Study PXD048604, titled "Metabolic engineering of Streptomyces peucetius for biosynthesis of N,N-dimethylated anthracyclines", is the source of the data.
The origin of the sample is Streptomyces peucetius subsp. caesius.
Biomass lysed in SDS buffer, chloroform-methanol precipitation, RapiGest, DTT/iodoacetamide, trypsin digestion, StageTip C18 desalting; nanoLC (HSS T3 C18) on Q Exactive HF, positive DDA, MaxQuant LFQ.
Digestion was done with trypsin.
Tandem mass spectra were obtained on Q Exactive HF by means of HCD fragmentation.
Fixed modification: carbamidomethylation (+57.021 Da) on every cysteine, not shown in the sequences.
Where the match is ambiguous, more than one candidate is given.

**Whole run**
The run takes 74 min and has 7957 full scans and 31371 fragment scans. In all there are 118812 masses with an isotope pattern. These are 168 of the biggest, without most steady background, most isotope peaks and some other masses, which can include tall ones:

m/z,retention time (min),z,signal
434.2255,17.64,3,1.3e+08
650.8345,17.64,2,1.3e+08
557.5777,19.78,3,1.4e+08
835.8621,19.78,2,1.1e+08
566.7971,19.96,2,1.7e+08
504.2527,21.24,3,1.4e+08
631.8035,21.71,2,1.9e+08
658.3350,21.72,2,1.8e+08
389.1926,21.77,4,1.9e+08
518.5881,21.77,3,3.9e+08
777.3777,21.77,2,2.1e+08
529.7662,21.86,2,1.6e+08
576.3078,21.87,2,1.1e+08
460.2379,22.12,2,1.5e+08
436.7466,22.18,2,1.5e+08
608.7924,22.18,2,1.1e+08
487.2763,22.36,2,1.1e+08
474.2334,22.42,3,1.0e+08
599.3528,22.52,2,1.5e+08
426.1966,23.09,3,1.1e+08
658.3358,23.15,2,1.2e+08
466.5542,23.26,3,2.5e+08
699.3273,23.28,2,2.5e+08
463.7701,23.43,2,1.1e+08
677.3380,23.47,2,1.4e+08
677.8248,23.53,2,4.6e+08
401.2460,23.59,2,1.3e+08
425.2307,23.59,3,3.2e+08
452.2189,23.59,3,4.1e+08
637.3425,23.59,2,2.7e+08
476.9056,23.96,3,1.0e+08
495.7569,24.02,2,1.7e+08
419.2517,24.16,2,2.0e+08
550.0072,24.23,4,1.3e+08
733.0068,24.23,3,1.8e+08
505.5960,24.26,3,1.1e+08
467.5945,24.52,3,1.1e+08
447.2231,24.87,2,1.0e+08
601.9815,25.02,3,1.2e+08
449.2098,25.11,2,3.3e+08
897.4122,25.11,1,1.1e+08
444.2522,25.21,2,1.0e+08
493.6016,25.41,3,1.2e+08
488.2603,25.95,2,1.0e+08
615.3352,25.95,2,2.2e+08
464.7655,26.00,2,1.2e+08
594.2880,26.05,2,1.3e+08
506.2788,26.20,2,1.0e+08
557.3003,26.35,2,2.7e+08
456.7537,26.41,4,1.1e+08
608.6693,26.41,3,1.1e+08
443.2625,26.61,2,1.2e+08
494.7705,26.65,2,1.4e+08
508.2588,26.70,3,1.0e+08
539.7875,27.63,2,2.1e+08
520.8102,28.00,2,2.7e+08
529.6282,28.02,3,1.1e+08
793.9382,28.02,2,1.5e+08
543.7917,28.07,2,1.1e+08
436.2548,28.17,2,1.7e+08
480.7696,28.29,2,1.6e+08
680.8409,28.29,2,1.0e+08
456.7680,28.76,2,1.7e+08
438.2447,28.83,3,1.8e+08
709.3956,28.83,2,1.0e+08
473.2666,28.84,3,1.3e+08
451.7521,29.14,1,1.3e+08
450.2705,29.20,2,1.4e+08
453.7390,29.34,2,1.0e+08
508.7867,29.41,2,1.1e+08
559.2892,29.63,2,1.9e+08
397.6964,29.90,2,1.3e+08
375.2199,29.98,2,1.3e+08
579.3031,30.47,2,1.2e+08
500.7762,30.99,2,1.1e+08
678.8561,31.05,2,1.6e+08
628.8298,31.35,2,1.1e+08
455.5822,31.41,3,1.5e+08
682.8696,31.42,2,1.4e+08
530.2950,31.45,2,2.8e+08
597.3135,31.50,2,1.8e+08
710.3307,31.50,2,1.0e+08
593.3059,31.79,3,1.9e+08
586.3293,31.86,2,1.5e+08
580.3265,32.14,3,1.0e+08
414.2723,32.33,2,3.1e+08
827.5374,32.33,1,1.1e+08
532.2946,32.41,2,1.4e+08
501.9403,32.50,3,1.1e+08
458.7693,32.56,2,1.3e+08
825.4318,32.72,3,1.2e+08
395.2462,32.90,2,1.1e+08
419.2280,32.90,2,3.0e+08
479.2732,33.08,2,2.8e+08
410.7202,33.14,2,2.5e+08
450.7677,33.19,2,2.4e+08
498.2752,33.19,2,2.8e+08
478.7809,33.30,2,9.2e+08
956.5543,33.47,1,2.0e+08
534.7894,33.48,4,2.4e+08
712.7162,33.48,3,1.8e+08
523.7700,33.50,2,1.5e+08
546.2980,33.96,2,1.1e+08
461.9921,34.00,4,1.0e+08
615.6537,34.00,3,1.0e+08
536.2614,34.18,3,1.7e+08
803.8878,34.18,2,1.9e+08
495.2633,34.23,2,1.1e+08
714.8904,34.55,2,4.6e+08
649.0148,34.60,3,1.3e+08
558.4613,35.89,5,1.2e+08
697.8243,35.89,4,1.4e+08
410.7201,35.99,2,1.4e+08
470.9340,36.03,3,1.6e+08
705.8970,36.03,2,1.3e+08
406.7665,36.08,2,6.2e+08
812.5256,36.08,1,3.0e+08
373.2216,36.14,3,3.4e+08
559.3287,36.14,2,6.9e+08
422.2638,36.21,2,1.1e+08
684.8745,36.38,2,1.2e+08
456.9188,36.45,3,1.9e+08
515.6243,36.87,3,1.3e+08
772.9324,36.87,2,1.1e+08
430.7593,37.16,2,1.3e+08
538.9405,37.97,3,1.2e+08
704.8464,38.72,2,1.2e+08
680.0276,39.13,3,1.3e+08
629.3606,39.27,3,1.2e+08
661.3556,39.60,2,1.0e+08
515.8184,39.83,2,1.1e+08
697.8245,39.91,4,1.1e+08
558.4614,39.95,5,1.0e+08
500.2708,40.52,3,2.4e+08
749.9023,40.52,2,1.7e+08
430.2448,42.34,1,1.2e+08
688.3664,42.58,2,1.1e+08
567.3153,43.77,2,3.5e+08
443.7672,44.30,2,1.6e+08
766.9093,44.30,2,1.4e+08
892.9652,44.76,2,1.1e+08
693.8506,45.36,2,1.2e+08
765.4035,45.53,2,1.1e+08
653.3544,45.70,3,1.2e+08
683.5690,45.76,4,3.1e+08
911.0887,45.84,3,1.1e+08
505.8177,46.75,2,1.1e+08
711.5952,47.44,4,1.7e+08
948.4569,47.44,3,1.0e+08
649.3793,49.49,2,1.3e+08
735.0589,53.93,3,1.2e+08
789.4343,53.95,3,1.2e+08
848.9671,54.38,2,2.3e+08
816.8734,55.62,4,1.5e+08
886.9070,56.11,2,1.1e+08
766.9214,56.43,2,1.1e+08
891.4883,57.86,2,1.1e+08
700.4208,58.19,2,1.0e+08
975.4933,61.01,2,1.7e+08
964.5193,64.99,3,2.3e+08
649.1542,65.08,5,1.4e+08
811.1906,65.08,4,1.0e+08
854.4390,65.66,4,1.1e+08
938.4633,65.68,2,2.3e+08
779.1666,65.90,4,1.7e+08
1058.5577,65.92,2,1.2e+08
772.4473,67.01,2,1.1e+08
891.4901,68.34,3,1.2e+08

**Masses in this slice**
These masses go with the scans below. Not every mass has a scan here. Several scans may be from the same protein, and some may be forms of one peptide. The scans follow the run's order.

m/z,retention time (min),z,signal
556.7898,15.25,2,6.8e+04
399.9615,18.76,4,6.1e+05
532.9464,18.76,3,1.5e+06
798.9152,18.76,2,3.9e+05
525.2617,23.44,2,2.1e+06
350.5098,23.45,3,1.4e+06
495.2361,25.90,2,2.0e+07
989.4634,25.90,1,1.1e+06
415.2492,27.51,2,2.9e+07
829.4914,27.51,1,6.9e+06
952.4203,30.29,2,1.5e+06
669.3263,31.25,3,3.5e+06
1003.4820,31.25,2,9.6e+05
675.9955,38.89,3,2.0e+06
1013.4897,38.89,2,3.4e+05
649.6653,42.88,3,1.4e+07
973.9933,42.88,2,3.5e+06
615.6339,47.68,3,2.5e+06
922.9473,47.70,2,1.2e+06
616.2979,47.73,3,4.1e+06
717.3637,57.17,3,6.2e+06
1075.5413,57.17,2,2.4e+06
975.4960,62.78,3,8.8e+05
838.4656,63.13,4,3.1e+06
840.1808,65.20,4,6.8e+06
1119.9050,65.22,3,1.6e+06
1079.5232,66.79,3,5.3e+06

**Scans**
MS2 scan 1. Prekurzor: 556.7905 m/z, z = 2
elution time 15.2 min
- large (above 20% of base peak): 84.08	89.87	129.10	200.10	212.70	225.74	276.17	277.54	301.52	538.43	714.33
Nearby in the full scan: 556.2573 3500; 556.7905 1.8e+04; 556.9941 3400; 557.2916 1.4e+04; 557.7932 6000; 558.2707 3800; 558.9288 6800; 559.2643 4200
Assignments: 276.17 y2 +TR; 714.33 y6; 200.10 b2 +AQ; 84.08 immonium K-NH3
Match: AQAKPPEDTR (75%)

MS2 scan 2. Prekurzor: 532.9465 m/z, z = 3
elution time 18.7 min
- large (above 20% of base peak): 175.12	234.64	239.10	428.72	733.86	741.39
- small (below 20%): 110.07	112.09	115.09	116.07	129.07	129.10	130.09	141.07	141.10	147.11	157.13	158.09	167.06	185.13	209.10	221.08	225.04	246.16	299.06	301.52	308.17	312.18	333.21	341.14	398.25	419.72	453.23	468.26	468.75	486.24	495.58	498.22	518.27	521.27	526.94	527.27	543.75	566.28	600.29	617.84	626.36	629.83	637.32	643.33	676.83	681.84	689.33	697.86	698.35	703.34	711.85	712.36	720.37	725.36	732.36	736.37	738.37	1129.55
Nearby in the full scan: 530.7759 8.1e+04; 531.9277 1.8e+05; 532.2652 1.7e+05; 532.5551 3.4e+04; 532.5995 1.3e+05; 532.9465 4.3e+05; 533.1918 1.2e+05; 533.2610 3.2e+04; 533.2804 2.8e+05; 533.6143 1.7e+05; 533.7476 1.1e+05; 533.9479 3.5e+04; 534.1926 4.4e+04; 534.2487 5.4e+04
Assignments: 175.12 y1 +R; 312.18 y2 +H; 234.64 y3²⁺ +R; 428.72 y7²⁺; 486.24 y8²⁺ +D; 543.75 y9²⁺ +D; 600.29 y10²⁺ +L; 185.13 b2 +LA; 398.25 b4 +GR; 626.36 b6 +LD; 741.39 b7 +D; 1129.55 b11; 643.33 b12²⁺ +R; 711.85 b13²⁺ +H; 158.09 y1-NH3; 566.28 y4-NH3; 637.32 y5-NH3; 738.37 y6-NH3; 419.72 y7-H2O²⁺; 733.86 y13-NH3²⁺; 703.34 b13-NH3²⁺; 157.13 a2; 526.94 prec-H2O³⁺; 527.27 prec-NH3³⁺; 129.07 internal AG; 110.07 immonium H; 112.09 immonium R-NH3; 712.36 b13²⁺ iso1
Match: LAGRLDDTTADRHR (99%)

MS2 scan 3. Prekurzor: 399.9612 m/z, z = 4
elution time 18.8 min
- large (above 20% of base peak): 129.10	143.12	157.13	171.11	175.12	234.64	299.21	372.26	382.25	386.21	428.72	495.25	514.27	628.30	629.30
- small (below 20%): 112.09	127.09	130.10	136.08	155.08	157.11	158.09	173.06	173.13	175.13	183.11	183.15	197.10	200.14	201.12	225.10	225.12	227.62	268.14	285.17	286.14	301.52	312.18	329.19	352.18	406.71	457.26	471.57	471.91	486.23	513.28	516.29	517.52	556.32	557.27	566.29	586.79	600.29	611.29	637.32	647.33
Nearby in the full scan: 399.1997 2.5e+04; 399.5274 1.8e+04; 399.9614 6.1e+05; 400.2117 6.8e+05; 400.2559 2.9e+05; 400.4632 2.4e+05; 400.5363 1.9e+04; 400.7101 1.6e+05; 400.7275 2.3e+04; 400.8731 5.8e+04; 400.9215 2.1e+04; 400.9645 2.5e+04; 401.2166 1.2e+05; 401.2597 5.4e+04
Same neutral mass as scan 2, at another charge and at about the same time. Shared peaks include that scan's y1, y2, y3²⁺, y7²⁺, y8²⁺ and y10²⁺.
Assignments: 175.12 y1 +R; 312.18 y2 +H; 234.64 y3²⁺ +R; 428.72 y7²⁺; 486.23 y8²⁺ +D; 600.29 y10²⁺ +LD; 471.57 y12³⁺ +GR; 495.25 y13³⁺ +A; 157.11 y1-H2O; 158.09 y1-NH3; 566.29 y4-NH3; 637.32 y5-NH3; 157.13 a2; 285.17 internal AGR; 112.09 immonium R-NH3; 471.91 y12³⁺ iso1
Match: LAGRLDDTTADRHR (99%)

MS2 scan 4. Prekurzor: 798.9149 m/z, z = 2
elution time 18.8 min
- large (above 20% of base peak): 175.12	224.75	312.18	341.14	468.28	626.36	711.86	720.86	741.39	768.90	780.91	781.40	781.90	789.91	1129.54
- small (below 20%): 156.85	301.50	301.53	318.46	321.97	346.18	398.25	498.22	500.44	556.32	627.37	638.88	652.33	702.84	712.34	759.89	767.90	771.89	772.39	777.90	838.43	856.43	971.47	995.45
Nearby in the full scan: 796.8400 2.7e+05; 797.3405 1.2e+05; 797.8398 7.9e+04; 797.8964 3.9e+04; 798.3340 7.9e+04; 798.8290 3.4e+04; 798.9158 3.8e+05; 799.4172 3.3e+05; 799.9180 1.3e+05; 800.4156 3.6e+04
The same neutral mass as scan 2, in a different charge state and at about the same time. The peaks in common include that scan's b4, b6, b7, b11, b13²⁺, y1 and y2.
Assignments: 175.12 y1 +R; 312.18 y2 +H; 468.28 y3 +R; 856.43 y7; 971.47 y8 +D; 398.25 b4; 626.36 b6 +LD; 741.39 b7 +D; 1129.54 b11; 711.86 b13²⁺ +RH; 838.43 y7-H2O; 702.84 b13-H2O²⁺; 789.91 prec-H2O²⁺
Match: LAGRLDDTTADRHR (90%)

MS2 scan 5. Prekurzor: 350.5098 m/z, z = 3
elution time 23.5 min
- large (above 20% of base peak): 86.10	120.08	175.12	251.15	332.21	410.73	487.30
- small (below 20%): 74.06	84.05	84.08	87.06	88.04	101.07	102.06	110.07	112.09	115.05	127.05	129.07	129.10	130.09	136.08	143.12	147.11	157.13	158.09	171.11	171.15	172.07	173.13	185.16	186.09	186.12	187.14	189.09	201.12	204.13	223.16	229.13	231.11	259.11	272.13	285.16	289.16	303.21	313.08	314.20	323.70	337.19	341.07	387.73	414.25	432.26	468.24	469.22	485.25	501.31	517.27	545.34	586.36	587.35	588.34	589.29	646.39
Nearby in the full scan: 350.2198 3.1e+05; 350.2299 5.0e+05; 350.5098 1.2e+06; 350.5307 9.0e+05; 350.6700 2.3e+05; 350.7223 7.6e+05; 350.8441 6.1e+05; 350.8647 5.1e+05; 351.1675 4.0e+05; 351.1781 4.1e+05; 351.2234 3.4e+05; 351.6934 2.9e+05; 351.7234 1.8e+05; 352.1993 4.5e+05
Assignments: 175.12 y1 +R; 289.16 y2 +N; 517.27 y4 +DL; 337.19 y5²⁺ +R; 410.73 y6²⁺ +F; 468.24 y7²⁺ +D; 115.05 b2 +GG; 158.09 y1-NH3; 272.13 y2-NH3; 87.06 a2; 86.10 immonium L/I; 88.04 immonium D; 112.09 immonium R-NH3; 120.08 immonium F
Match: GGDFRDLNR (99%)

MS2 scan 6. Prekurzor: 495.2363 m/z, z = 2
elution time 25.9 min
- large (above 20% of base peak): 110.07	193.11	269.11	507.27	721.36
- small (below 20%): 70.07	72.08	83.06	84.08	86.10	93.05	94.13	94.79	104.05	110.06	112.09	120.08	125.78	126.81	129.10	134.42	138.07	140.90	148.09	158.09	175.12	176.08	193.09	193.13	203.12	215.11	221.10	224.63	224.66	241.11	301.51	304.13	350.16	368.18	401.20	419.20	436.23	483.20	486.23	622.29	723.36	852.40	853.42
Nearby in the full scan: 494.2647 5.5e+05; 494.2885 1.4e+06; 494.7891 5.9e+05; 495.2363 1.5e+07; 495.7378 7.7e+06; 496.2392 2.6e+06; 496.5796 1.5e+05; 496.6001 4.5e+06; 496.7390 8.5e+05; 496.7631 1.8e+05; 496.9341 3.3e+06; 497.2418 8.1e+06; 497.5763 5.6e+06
Assignments: 175.12 y1 +R; 436.23 y4 +GFG; 507.27 y5 +A; 622.29 y6 +D; 721.36 y7 +V; 852.40 y8 +M; 269.11 b2 +HM; 368.18 b3 +V; 483.20 b4 +D; 158.09 y1-NH3; 215.11 y2-NH3; 419.20 y4-NH3; 350.16 b3-H2O; 241.11 a2; 486.23 prec-H2O²⁺; 72.08 immonium V; 104.05 immonium M; 110.07 immonium H; 112.09 immonium R-NH3; 120.08 immonium F
Match: HMVDAGFGR (99%)
Source protein: 3-oxoacyl-ACP reductase FabG (fabG, A0ABY6I1U7)

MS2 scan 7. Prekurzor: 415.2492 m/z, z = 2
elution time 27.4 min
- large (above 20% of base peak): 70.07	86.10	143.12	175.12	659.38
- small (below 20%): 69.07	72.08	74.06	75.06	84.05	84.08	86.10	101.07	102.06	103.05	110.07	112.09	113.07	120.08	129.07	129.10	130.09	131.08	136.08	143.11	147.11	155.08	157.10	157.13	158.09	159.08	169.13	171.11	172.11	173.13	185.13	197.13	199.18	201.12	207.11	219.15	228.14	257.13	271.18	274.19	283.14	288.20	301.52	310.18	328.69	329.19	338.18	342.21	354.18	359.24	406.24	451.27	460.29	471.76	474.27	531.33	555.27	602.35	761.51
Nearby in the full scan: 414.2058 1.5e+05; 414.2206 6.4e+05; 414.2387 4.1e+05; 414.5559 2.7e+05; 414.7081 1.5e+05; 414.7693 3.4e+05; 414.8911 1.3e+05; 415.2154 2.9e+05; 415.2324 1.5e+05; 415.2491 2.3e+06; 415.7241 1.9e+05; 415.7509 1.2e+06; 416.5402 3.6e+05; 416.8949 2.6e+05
Assignments: 175.12 y1 +R; 288.20 y2 +I; 359.24 y3 +A; 460.29 y4 +T; 531.33 y5 +A; 659.38 y7 +GA; 171.11 b2 +GI; 228.14 b3 +G; 158.09 y1-NH3; 271.18 y2-NH3; 342.21 y3-NH3; 143.12 a2; 406.24 prec-H2O²⁺; 101.07 internal GA-CO; 129.07 internal GA; 157.13 internal AI-CO; 185.13 internal AI; 74.06 immonium T; 86.10 immonium L/I; 112.09 immonium R-NH3
Match: GIGAATAIR (98%)
Source protein: 3-oxoacyl-ACP reductase FabG (fabG, A0ABY6I1U7)

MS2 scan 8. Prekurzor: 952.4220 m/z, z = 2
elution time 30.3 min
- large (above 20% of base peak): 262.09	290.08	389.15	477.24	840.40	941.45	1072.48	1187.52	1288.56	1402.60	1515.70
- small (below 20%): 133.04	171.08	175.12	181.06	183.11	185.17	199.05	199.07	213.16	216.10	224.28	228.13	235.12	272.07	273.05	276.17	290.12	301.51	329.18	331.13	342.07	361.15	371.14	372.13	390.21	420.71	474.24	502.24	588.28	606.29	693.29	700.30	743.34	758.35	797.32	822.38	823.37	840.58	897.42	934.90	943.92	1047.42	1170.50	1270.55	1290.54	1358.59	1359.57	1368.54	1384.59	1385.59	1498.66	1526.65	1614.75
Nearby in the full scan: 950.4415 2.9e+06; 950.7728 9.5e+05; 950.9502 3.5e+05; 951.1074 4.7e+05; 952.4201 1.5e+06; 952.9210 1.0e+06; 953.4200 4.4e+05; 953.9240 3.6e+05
Assignments: nothing assigned
Match: unassigned

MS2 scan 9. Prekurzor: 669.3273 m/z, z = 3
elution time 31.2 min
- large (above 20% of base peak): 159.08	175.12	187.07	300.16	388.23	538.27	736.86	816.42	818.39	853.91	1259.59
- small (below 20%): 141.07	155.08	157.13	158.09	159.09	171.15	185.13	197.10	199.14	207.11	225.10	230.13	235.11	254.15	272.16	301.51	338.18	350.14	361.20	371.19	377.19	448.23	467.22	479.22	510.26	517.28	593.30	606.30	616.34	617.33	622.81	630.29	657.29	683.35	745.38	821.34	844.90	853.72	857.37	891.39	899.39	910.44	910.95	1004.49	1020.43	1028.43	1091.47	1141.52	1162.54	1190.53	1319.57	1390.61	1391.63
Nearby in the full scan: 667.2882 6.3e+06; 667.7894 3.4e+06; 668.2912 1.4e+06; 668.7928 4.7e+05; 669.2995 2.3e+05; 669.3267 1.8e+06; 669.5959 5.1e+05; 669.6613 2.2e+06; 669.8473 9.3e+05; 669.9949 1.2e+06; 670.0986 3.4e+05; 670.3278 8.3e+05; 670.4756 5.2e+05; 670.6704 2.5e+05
Assignments: 175.12 y1 +R; 388.23 y4 +AAA; 517.28 y5 +E; 616.34 y6 +V; 745.38 y7 +E; 816.42 y8 +A; 1162.54 y12; 1259.59 y13 +P; 630.29 y13²⁺; 736.86 y15²⁺ +GR; 818.39 y16²⁺ +Y; 853.91 y17²⁺ +A; 910.44 y18²⁺ +I; 187.07 b2 +DA; 300.16 b3 +I; 371.19 b4 +A; 538.27 b11²⁺; 1190.53 b12 +D; 1390.61 b14 +AE; 158.09 y1-NH3; 844.90 y17-H2O²⁺; 159.08 a2; 272.16 a3; 155.08 internal PG; 157.13 internal AI-CO; 185.13 internal AI; 207.11 internal AY-CO; 235.11 internal AY; 377.19 internal YGR; 448.23 internal AYGR
Match: DAIAYGRPGSSDAEVEAAAR (99%)

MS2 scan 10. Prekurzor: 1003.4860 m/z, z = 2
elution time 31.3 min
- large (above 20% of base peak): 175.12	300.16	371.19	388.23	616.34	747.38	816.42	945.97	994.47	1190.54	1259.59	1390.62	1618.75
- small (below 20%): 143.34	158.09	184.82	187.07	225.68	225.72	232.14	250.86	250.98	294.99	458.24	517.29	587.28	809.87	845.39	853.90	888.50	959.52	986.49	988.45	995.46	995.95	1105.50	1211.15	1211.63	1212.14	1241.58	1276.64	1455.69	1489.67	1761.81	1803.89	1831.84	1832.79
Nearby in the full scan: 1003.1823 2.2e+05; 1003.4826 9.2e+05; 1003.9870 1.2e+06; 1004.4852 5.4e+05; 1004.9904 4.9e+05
Same neutral mass as scan 9, at another charge and at about the same time. The peaks in common include that scan's b12, b14, y1, y4, y6, y8, y13 and y17²⁺.
Assignments: 175.12 y1 +R; 388.23 y4 +AAA; 616.34 y6 +VE; 816.42 y8 +AE; 1105.50 y11 +SSD; 1259.59 y13 +PG; 853.90 y17²⁺; 945.97 y19²⁺ +AI; 187.07 b2 +DA; 300.16 b3 +I; 371.19 b4 +A; 747.38 b7 +YGR; 1190.54 b12; 1390.62 b14 +AE; 1489.67 b15 +V; 1618.75 b16 +E; 809.87 b16²⁺; 845.39 b17²⁺ +A; 1831.84 b19 +AA; 158.09 y1-NH3; 1241.58 y13-H2O; 1455.69 y15-NH3; 994.47 prec-H2O²⁺
Match: DAIAYGRPGSSDAEVEAAAR (99%)

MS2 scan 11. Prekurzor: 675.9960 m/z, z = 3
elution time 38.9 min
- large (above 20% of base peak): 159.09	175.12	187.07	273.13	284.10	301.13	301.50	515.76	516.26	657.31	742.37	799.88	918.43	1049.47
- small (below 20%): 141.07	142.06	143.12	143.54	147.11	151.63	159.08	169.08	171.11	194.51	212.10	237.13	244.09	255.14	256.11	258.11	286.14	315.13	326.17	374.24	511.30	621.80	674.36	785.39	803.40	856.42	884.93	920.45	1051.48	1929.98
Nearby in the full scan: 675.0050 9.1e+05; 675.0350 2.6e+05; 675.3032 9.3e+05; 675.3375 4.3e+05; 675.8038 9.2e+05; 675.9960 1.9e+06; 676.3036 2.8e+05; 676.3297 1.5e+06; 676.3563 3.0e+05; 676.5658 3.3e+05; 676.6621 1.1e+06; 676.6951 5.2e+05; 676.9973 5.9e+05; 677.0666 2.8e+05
Assignments: 175.12 y1 +R; 515.76 y8²⁺; 621.80 y10²⁺ +PD; 657.31 y11²⁺ +A; 742.37 y13²⁺ +GI; 799.88 y14²⁺ +D; 856.42 y15²⁺ +I; 884.93 y16²⁺ +G; 920.45 y17²⁺ +A; 187.07 b2 +GE; 258.11 b3 +A; 315.13 b4 +G; 159.08 a2; 286.14 internal GID; 516.26 y8²⁺ iso1
Match: GEAGIDGIAPDECAPLRER (99%)

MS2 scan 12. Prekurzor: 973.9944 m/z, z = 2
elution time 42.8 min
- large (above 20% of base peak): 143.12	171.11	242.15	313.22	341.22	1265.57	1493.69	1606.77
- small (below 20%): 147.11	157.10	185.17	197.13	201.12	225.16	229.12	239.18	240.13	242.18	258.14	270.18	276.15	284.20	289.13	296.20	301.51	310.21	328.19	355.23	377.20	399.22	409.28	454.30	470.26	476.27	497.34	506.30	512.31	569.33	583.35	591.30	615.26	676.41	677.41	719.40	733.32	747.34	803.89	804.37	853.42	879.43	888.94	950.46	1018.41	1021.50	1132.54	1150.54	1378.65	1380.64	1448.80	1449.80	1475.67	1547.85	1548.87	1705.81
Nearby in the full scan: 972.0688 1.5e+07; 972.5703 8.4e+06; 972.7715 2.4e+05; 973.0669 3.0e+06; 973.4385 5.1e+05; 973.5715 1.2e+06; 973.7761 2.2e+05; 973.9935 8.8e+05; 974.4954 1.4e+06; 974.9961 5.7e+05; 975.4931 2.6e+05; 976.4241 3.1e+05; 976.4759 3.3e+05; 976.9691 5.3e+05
Assignments: 147.11 y1 +K; 276.15 y2 +E; 476.27 y4 +TV; 591.30 y5 +D; 719.40 y6 +K; 879.43 y7 +C; 950.46 y8 +A; 1021.50 y9 +A; 1150.54 y10 +E; 1265.57 y11 +D; 1378.65 y12 +L; 1493.69 y13 +D; 747.34 y13²⁺; 1606.77 y14 +L; 803.89 y14²⁺; 853.42 y15²⁺ +V; 888.94 y16²⁺ +A; 171.11 b2 +AV; 242.15 b3 +A; 341.22 b4 +V; 454.30 b5 +L; 569.33 b6 +D; 258.14 y2-H2O; 1132.54 y10-H2O; 1475.67 y13-H2O; 143.12 a2; 313.22 a4; 201.12 internal TV; 229.12 internal LD; 270.18 internal VAV; 284.20 internal AVL; 289.13 internal CK; 328.19 internal VLD; 399.22 internal AVLD
Match: AVAVLDLDEAACKDTVEK (85%) or AVAVIDLDEAACKDTVEK (15%)
Leucine and isoleucine cannot be told apart here.
Source protein: 3-oxoacyl-ACP reductase FabG (fabG, A0ABY6I1U7)

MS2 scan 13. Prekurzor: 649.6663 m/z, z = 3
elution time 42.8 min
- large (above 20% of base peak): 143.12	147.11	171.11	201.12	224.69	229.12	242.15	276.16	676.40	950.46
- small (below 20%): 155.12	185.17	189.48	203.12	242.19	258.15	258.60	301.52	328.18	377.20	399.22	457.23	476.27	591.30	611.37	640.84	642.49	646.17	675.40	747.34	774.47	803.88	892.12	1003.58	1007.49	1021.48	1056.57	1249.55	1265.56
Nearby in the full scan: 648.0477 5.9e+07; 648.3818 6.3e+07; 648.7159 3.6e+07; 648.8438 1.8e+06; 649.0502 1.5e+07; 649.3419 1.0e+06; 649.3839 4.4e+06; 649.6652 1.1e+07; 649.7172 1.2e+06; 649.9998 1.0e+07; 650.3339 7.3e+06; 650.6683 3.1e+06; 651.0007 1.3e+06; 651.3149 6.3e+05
The same neutral mass as scan 12, in a different charge state and at about the same time. Shared peaks include that scan's y2, y4, y5, y8, y9, y11, y13²⁺ and y14²⁺.
Assignments: 147.11 y1 +K; 276.16 y2 +E; 476.27 y4 +TV; 591.30 y5 +D; 950.46 y8 +ACK; 1021.48 y9 +A; 1265.56 y11 +DE; 747.34 y13²⁺ +DL; 803.88 y14²⁺ +L; 171.11 b2 +AV; 242.15 b3 +A; 258.15 y2-H2O; 143.12 a2; 201.12 internal TV; 229.12 internal LD; 328.18 internal VLD; 399.22 internal AVLD
Match: AVAVLDLDEAACKDTVEK (85%) or AVAVIDLDEAACKDTVEK (15%)
Leucine and isoleucine cannot be told apart here.
Source protein: 3-oxoacyl-ACP reductase FabG (fabG, A0ABY6I1U7)

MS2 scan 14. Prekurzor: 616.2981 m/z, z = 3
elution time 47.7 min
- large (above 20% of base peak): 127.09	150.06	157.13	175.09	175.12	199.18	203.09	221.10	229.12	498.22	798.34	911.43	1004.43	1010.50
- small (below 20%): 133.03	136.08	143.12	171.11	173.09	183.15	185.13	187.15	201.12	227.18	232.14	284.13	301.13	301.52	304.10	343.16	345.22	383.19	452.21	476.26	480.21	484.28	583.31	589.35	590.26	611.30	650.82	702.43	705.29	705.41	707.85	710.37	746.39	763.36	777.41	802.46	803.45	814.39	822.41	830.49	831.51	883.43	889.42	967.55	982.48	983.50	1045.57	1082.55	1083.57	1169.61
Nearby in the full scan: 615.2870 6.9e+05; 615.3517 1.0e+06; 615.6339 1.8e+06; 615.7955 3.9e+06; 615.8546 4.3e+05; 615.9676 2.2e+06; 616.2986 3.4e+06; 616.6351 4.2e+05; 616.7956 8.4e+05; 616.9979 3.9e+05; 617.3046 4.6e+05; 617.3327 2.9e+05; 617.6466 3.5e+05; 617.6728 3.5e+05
Assignments: 175.12 y1 +R; 232.14 y2 +G; 345.22 y3 +L; 476.26 y4 +M; 589.35 y5 +L; 702.43 y6 +I; 830.49 y7 +Q; 967.55 y8 +H; 484.28 y8²⁺; 1169.61 y10 +SD; 650.82 y11²⁺ +M; 203.09 b2 +AM; 175.09 a2
Match: AMVEN[+0.9840]MSDHQILMLGR isolated at M+1 (50%) or AMVENMSDHQILMLGR isolated at M+2 (40%)
Either deamidation, or the instrument picked a heavier isotope.

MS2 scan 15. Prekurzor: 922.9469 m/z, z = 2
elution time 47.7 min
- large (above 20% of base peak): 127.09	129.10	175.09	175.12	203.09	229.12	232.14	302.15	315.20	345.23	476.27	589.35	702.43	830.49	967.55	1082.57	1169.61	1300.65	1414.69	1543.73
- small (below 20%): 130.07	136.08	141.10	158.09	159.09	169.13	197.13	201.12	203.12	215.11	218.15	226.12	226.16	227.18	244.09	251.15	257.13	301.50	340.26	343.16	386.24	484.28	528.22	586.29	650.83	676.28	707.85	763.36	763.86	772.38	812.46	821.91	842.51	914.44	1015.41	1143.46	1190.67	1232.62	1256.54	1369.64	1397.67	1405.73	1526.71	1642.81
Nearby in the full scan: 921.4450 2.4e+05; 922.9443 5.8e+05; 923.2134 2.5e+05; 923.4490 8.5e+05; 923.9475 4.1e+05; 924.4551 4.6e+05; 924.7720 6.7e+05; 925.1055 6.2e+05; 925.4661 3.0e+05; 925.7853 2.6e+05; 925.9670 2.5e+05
Assignments: 175.12 y1 +R; 232.14 y2 +G; 345.23 y3 +L; 476.27 y4 +M; 589.35 y5 +L; 702.43 y6 +I; 830.49 y7 +Q; 967.55 y8 +H; 484.28 y8²⁺; 1082.57 y9 +D; 1169.61 y10 +S; 1300.65 y11 +M; 650.83 y11²⁺; 1414.69 y12 +N; 707.85 y12²⁺; 1543.73 y13 +E; 772.38 y13²⁺; 1642.81 y14 +V; 821.91 y14²⁺; 203.09 b2 +AM; 302.15 b3 +V; 676.28 b6 +ENM; 1015.41 b9 +SDH; 1143.46 b10 +Q; 1256.54 b11 +I; 1369.64 b12 +L; 158.09 y1-NH3; 215.11 y2-NH3; 1397.67 y12-NH3; 1526.71 y13-NH3; 763.36 y13-H2O²⁺; 763.86 y13-NH3²⁺; 528.22 b5-NH3; 175.09 a2; 914.44 prec-NH3²⁺; 201.12 internal VE-CO; 227.18 internal IL; 229.12 internal VE; 244.09 internal EN; 343.16 internal VEN
Match: AMVENMSDHQILMLGR (99%)

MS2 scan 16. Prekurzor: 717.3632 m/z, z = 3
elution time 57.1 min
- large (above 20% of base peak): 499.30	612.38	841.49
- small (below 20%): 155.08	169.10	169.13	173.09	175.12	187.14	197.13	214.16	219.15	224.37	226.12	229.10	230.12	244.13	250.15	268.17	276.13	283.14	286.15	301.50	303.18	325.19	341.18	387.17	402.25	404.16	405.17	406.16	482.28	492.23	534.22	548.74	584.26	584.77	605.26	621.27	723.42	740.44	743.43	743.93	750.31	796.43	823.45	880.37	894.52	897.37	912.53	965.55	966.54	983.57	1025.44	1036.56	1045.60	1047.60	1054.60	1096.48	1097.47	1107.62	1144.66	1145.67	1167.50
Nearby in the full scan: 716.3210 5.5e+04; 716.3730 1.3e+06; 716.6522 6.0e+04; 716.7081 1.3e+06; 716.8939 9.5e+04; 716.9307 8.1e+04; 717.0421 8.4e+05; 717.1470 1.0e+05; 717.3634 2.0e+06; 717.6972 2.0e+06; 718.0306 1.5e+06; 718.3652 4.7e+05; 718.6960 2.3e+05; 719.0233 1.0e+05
Assignments: 175.12 y1 +R; 303.18 y2 +Q; 402.25 y3 +V; 499.30 y4 +P; 250.15 y4²⁺; 612.38 y5 +I; 740.44 y6 +Q; 841.49 y7 +T; 912.53 y8 +A; 983.57 y9 +A; 1054.60 y10 +A; 492.23 b5; 621.27 b6 +E; 750.31 b7 +E; 897.37 b8 +F; 1025.44 b9 +Q; 1096.48 b10 +A; 1167.50 b11 +A; 286.15 y2-NH3; 482.28 y4-NH3; 723.42 y6-NH3; 894.52 y8-H2O; 965.55 y9-H2O; 966.54 y9-NH3; 1107.62 y11-H2O; 155.08 internal AT-H2O; 169.13 internal PV-CO; 173.09 internal AT; 197.13 internal PV; 226.12 internal AAT-H2O; 230.12 internal TQ; 244.13 internal AAT; 276.13 internal FQ; 325.19 internal PVQ; 534.22 internal EEFQ
Match: VGMGFEEFQAAAATQIPVQR (99%)
Source protein: 3-oxoacyl-ACP reductase FabG (fabG, A0ABY6I1U7)

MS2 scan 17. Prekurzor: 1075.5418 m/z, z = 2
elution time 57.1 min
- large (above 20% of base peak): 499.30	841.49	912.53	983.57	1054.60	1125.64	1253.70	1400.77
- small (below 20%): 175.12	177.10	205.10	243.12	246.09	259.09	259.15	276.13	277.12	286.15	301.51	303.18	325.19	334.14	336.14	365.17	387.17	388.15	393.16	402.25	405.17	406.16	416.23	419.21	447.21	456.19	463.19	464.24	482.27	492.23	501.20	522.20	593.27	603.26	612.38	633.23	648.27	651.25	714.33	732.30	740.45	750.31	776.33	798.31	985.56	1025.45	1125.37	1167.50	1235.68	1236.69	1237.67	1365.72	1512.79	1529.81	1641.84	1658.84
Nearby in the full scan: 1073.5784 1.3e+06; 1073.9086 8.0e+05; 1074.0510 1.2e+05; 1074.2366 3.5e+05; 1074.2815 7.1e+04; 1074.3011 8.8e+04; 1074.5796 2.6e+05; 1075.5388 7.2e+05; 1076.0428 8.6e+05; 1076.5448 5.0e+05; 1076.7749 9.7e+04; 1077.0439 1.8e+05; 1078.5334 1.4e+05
The same neutral mass as scan 16, in a different charge state and at about the same time. Shared peaks include that scan's y3, y4, y5, y6, y7, y8, y9 and y10.
Assignments: 175.12 y1 +R; 303.18 y2 +Q; 402.25 y3 +V; 499.30 y4 +P; 612.38 y5 +I; 740.45 y6 +Q; 841.49 y7 +T; 912.53 y8 +A; 983.57 y9 +A; 1054.60 y10 +A; 1125.64 y11 +A; 1253.70 y12 +Q; 1400.77 y13 +F; 1529.81 y14 +E; 1658.84 y15 +E; 492.23 b5; 750.31 b7 +EE; 286.15 y2-NH3; 482.27 y4-NH3; 1235.68 y12-H2O; 1512.79 y14-NH3; 1641.84 y15-NH3; 603.26 b6-H2O; 732.30 b7-H2O; 464.24 a5; 177.10 internal GF-CO; 205.10 internal GF; 246.09 internal GMG; 259.09 internal EE; 276.13 internal FQ; 277.12 internal FE; 325.19 internal PVQ; 334.14 internal GFE; 336.14 internal MGF; 387.17 internal EFQ-H2O; 388.15 internal FEE-H2O; 393.16 internal GMGF; 405.17 internal EFQ; 406.16 internal FEE; 463.19 internal GFEE
Match: VGMGFEEFQAAAATQIPVQR (99%)
Source protein: 3-oxoacyl-ACP reductase FabG (fabG, A0ABY6I1U7)

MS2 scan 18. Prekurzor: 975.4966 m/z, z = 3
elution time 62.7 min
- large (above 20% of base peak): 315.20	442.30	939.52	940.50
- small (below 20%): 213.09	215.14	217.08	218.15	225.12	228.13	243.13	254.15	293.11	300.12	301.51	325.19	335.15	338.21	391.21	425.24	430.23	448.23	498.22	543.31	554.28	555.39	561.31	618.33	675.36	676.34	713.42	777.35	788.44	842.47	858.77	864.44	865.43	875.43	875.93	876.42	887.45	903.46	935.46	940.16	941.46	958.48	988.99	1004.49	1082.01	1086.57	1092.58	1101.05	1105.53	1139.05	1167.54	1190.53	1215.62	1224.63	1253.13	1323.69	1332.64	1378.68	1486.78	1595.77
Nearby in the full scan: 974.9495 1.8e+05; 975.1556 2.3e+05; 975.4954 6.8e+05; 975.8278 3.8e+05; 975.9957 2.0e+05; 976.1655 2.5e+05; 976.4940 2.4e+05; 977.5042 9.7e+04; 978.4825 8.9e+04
Assignments: nothing assigned
Match: no confident match

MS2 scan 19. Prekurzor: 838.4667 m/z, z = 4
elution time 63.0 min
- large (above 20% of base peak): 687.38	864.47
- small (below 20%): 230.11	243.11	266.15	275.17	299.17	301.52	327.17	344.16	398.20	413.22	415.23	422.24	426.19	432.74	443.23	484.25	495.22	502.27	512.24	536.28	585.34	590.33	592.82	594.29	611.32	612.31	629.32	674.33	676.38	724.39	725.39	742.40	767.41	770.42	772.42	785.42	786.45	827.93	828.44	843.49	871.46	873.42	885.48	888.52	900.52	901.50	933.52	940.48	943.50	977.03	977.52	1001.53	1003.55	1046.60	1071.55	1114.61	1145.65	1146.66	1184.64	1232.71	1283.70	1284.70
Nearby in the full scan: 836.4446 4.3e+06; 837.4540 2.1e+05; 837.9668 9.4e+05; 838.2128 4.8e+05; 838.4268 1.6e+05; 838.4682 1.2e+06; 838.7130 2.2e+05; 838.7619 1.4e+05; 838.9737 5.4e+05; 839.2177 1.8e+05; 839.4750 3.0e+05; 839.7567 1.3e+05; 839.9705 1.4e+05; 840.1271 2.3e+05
Assignments: 767.41 y8; 864.47 y9 +P; 432.74 y9²⁺; 1001.53 y10 +H; 1114.61 y11 +I; 770.42 y16²⁺; 827.93 y17²⁺ +D; 977.03 y20²⁺ +GQL; 885.48 b8; 1071.55 b10 +DA; 536.28 b10²⁺; 1184.64 b11 +I; 592.82 b11²⁺; 1283.70 b12 +V; 327.17 y7-NH3²⁺; 230.11 internal ATG; 266.15 internal PPA; 299.17 internal VAQ; 828.44 y17²⁺ iso1; 977.52 y20²⁺ iso1; 1284.70 b12 iso1
Match: VVAQMKDLDAIVIGQLDPATGVIHPPAQAPAGR isolated at M+2 (90%)

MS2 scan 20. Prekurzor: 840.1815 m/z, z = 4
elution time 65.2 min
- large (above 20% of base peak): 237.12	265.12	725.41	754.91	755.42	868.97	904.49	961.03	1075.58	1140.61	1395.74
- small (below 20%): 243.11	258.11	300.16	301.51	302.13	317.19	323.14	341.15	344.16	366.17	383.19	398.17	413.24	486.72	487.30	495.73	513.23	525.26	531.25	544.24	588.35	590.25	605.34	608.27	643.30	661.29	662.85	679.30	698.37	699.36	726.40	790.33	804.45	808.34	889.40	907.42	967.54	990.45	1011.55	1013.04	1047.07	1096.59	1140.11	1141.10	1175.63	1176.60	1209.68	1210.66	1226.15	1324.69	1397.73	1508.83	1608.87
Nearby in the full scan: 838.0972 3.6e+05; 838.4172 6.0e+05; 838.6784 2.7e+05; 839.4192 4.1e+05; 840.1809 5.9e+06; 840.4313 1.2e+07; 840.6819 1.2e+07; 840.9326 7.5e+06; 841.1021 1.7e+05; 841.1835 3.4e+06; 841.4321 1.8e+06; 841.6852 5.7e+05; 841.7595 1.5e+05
Assignments: 317.19 y3 +AAR; 487.30 y5 +GI; 588.35 y6 +T; 725.41 y7 +H; 967.54 y9 +KN; 1096.59 y10 +E; 1209.68 y11 +L; 605.34 y11²⁺; 1324.69 y12 +D; 662.85 y12²⁺; 1395.74 y13 +A; 698.37 y13²⁺; 1508.83 y14 +I; 754.91 y14²⁺; 804.45 y15²⁺ +V; 868.97 y16²⁺ +E; 904.49 y17²⁺ +A; 961.03 y18²⁺ +L; 1011.55 y19²⁺ +T; 1047.07 y20²⁺ +A; 1075.58 y21²⁺ +G; 1140.11 y22²⁺ +E; 1175.63 y23²⁺ +A; 1226.15 y24²⁺ +T; 265.12 b2 +TY; 366.17 b3 +T; 608.27 b6 +GGQ; 679.30 b7 +A; 808.34 b8 +E; 907.42 b9 +V; 590.25 b6-H2O; 661.29 b7-H2O; 790.33 b8-H2O; 889.40 b9-H2O; 990.45 b10-H2O; 237.12 a2; 243.11 internal GGQ; 258.11 internal AEG; 300.16 internal AEV; 302.13 internal TAE; 344.16 internal TGGQ; 755.42 y14²⁺ iso1; 1140.61 y22²⁺ iso1
Match: TYTGGQAEVTAEGATLAEVIADLEKNHTGIAAR (99%)

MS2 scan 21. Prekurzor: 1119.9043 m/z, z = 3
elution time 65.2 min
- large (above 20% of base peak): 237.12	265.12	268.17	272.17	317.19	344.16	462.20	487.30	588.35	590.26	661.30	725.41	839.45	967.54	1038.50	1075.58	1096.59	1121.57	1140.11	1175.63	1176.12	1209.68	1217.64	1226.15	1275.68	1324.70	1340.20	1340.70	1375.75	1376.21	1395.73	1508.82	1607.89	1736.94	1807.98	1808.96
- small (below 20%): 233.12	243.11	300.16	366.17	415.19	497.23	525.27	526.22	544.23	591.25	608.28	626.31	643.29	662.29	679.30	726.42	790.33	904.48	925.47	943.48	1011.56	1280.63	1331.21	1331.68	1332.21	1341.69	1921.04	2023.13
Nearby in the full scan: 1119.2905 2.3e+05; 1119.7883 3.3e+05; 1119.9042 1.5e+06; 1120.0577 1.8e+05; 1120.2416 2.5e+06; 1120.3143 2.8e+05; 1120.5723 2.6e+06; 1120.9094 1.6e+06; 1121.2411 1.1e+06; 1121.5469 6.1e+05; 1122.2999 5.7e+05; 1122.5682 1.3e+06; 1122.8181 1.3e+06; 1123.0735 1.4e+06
The same neutral mass as scan 20, in a different charge state and at about the same time. Recurring here: scan 20's y13, y14, y17²⁺, y19²⁺, y21²⁺, y22²⁺, y23²⁺ and y24²⁺.
Assignments: 317.19 y3 +AAR; 487.30 y5 +GI; 588.35 y6 +T; 725.41 y7 +H; 839.45 y8 +N; 967.54 y9 +K; 1096.59 y10 +E; 1209.68 y11 +L; 1324.70 y12 +D; 1395.73 y13 +A; 1508.82 y14 +I; 1607.89 y15 +V; 1736.94 y16 +E; 1807.98 y17 +A; 904.48 y17²⁺; 1921.04 y18 +L; 1011.56 y19²⁺ +T; 1075.58 y21²⁺ +GA; 1140.11 y22²⁺ +E; 1175.63 y23²⁺ +A; 1226.15 y24²⁺ +T; 1275.68 y25²⁺ +V; 1340.20 y26²⁺ +E; 1375.75 y27²⁺ +A; 265.12 b2 +TY; 366.17 b3 +T; 608.28 b6 +GGQ; 679.30 b7 +A; 1217.64 y24-NH3²⁺; 1331.21 y26-H2O²⁺; 1331.68 y26-NH3²⁺; 462.20 b5-H2O; 590.26 b6-H2O; 591.25 b6-NH3; 661.30 b7-H2O; 662.29 b7-NH3; 790.33 b8-H2O; 237.12 a2; 243.11 internal GGQ; 300.16 internal AEV; 344.16 internal TGGQ; 1340.70 y26²⁺ iso1
Match: TYTGGQAEVTAEGATLAEVIADLEKNHTGIAAR (99%)

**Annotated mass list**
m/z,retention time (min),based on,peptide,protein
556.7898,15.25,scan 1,AQAKPPEDTR (uncertain),-
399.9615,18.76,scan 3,LAGRLDDTTADRHR,-
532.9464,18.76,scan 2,LAGRLDDTTADRHR,-
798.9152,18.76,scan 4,LAGRLDDTTADRHR,-
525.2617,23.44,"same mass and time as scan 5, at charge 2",GGDFRDLNR,-
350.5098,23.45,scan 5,GGDFRDLNR,-
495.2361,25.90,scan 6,HMVDAGFGR,fabG
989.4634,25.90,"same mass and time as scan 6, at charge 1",HMVDAGFGR,fabG
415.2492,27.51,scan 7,GIGAATAIR,fabG
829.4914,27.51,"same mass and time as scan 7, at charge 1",GIGAATAIR,fabG
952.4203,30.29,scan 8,not assigned,-
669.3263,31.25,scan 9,DAIAYGRPGSSDAEVEAAAR,-
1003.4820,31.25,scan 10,DAIAYGRPGSSDAEVEAAAR,-
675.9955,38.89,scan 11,GEAGIDGIAPDECAPLRER,-
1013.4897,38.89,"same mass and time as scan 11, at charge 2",GEAGIDGIAPDECAPLRER,-
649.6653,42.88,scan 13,AVAVLDLDEAACKDTVEK,fabG
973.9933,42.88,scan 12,AVAVLDLDEAACKDTVEK,fabG
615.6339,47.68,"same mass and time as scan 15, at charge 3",AMVENMSDHQILMLGR,-
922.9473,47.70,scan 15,AMVENMSDHQILMLGR,-
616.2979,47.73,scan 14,AMVEN[+0.9840]MSDHQILMLGR isolated at M+1 (uncertain),-
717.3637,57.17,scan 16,VGMGFEEFQAAAATQIPVQR,fabG
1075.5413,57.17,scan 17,VGMGFEEFQAAAATQIPVQR,fabG
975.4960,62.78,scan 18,not assigned,-
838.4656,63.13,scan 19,VVAQMKDLDAIVIGQLDPATGVIHPPAQAPAGR isolated at M+2,-
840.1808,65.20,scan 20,TYTGGQAEVTAEGATLAEVIADLEKNHTGIAAR,-
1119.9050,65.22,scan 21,TYTGGQAEVTAEGATLAEVIADLEKNHTGIAAR,-
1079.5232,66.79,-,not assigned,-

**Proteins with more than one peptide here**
- Scans 6, 7, 12, 13, 16 and 17: 4 peptides of 3-oxoacyl-ACP reductase FabG (fabG, A0ABY6I1U7). These scans cover residues 17-25, 32-49, 128-136 and 199-218 of its 253 residues.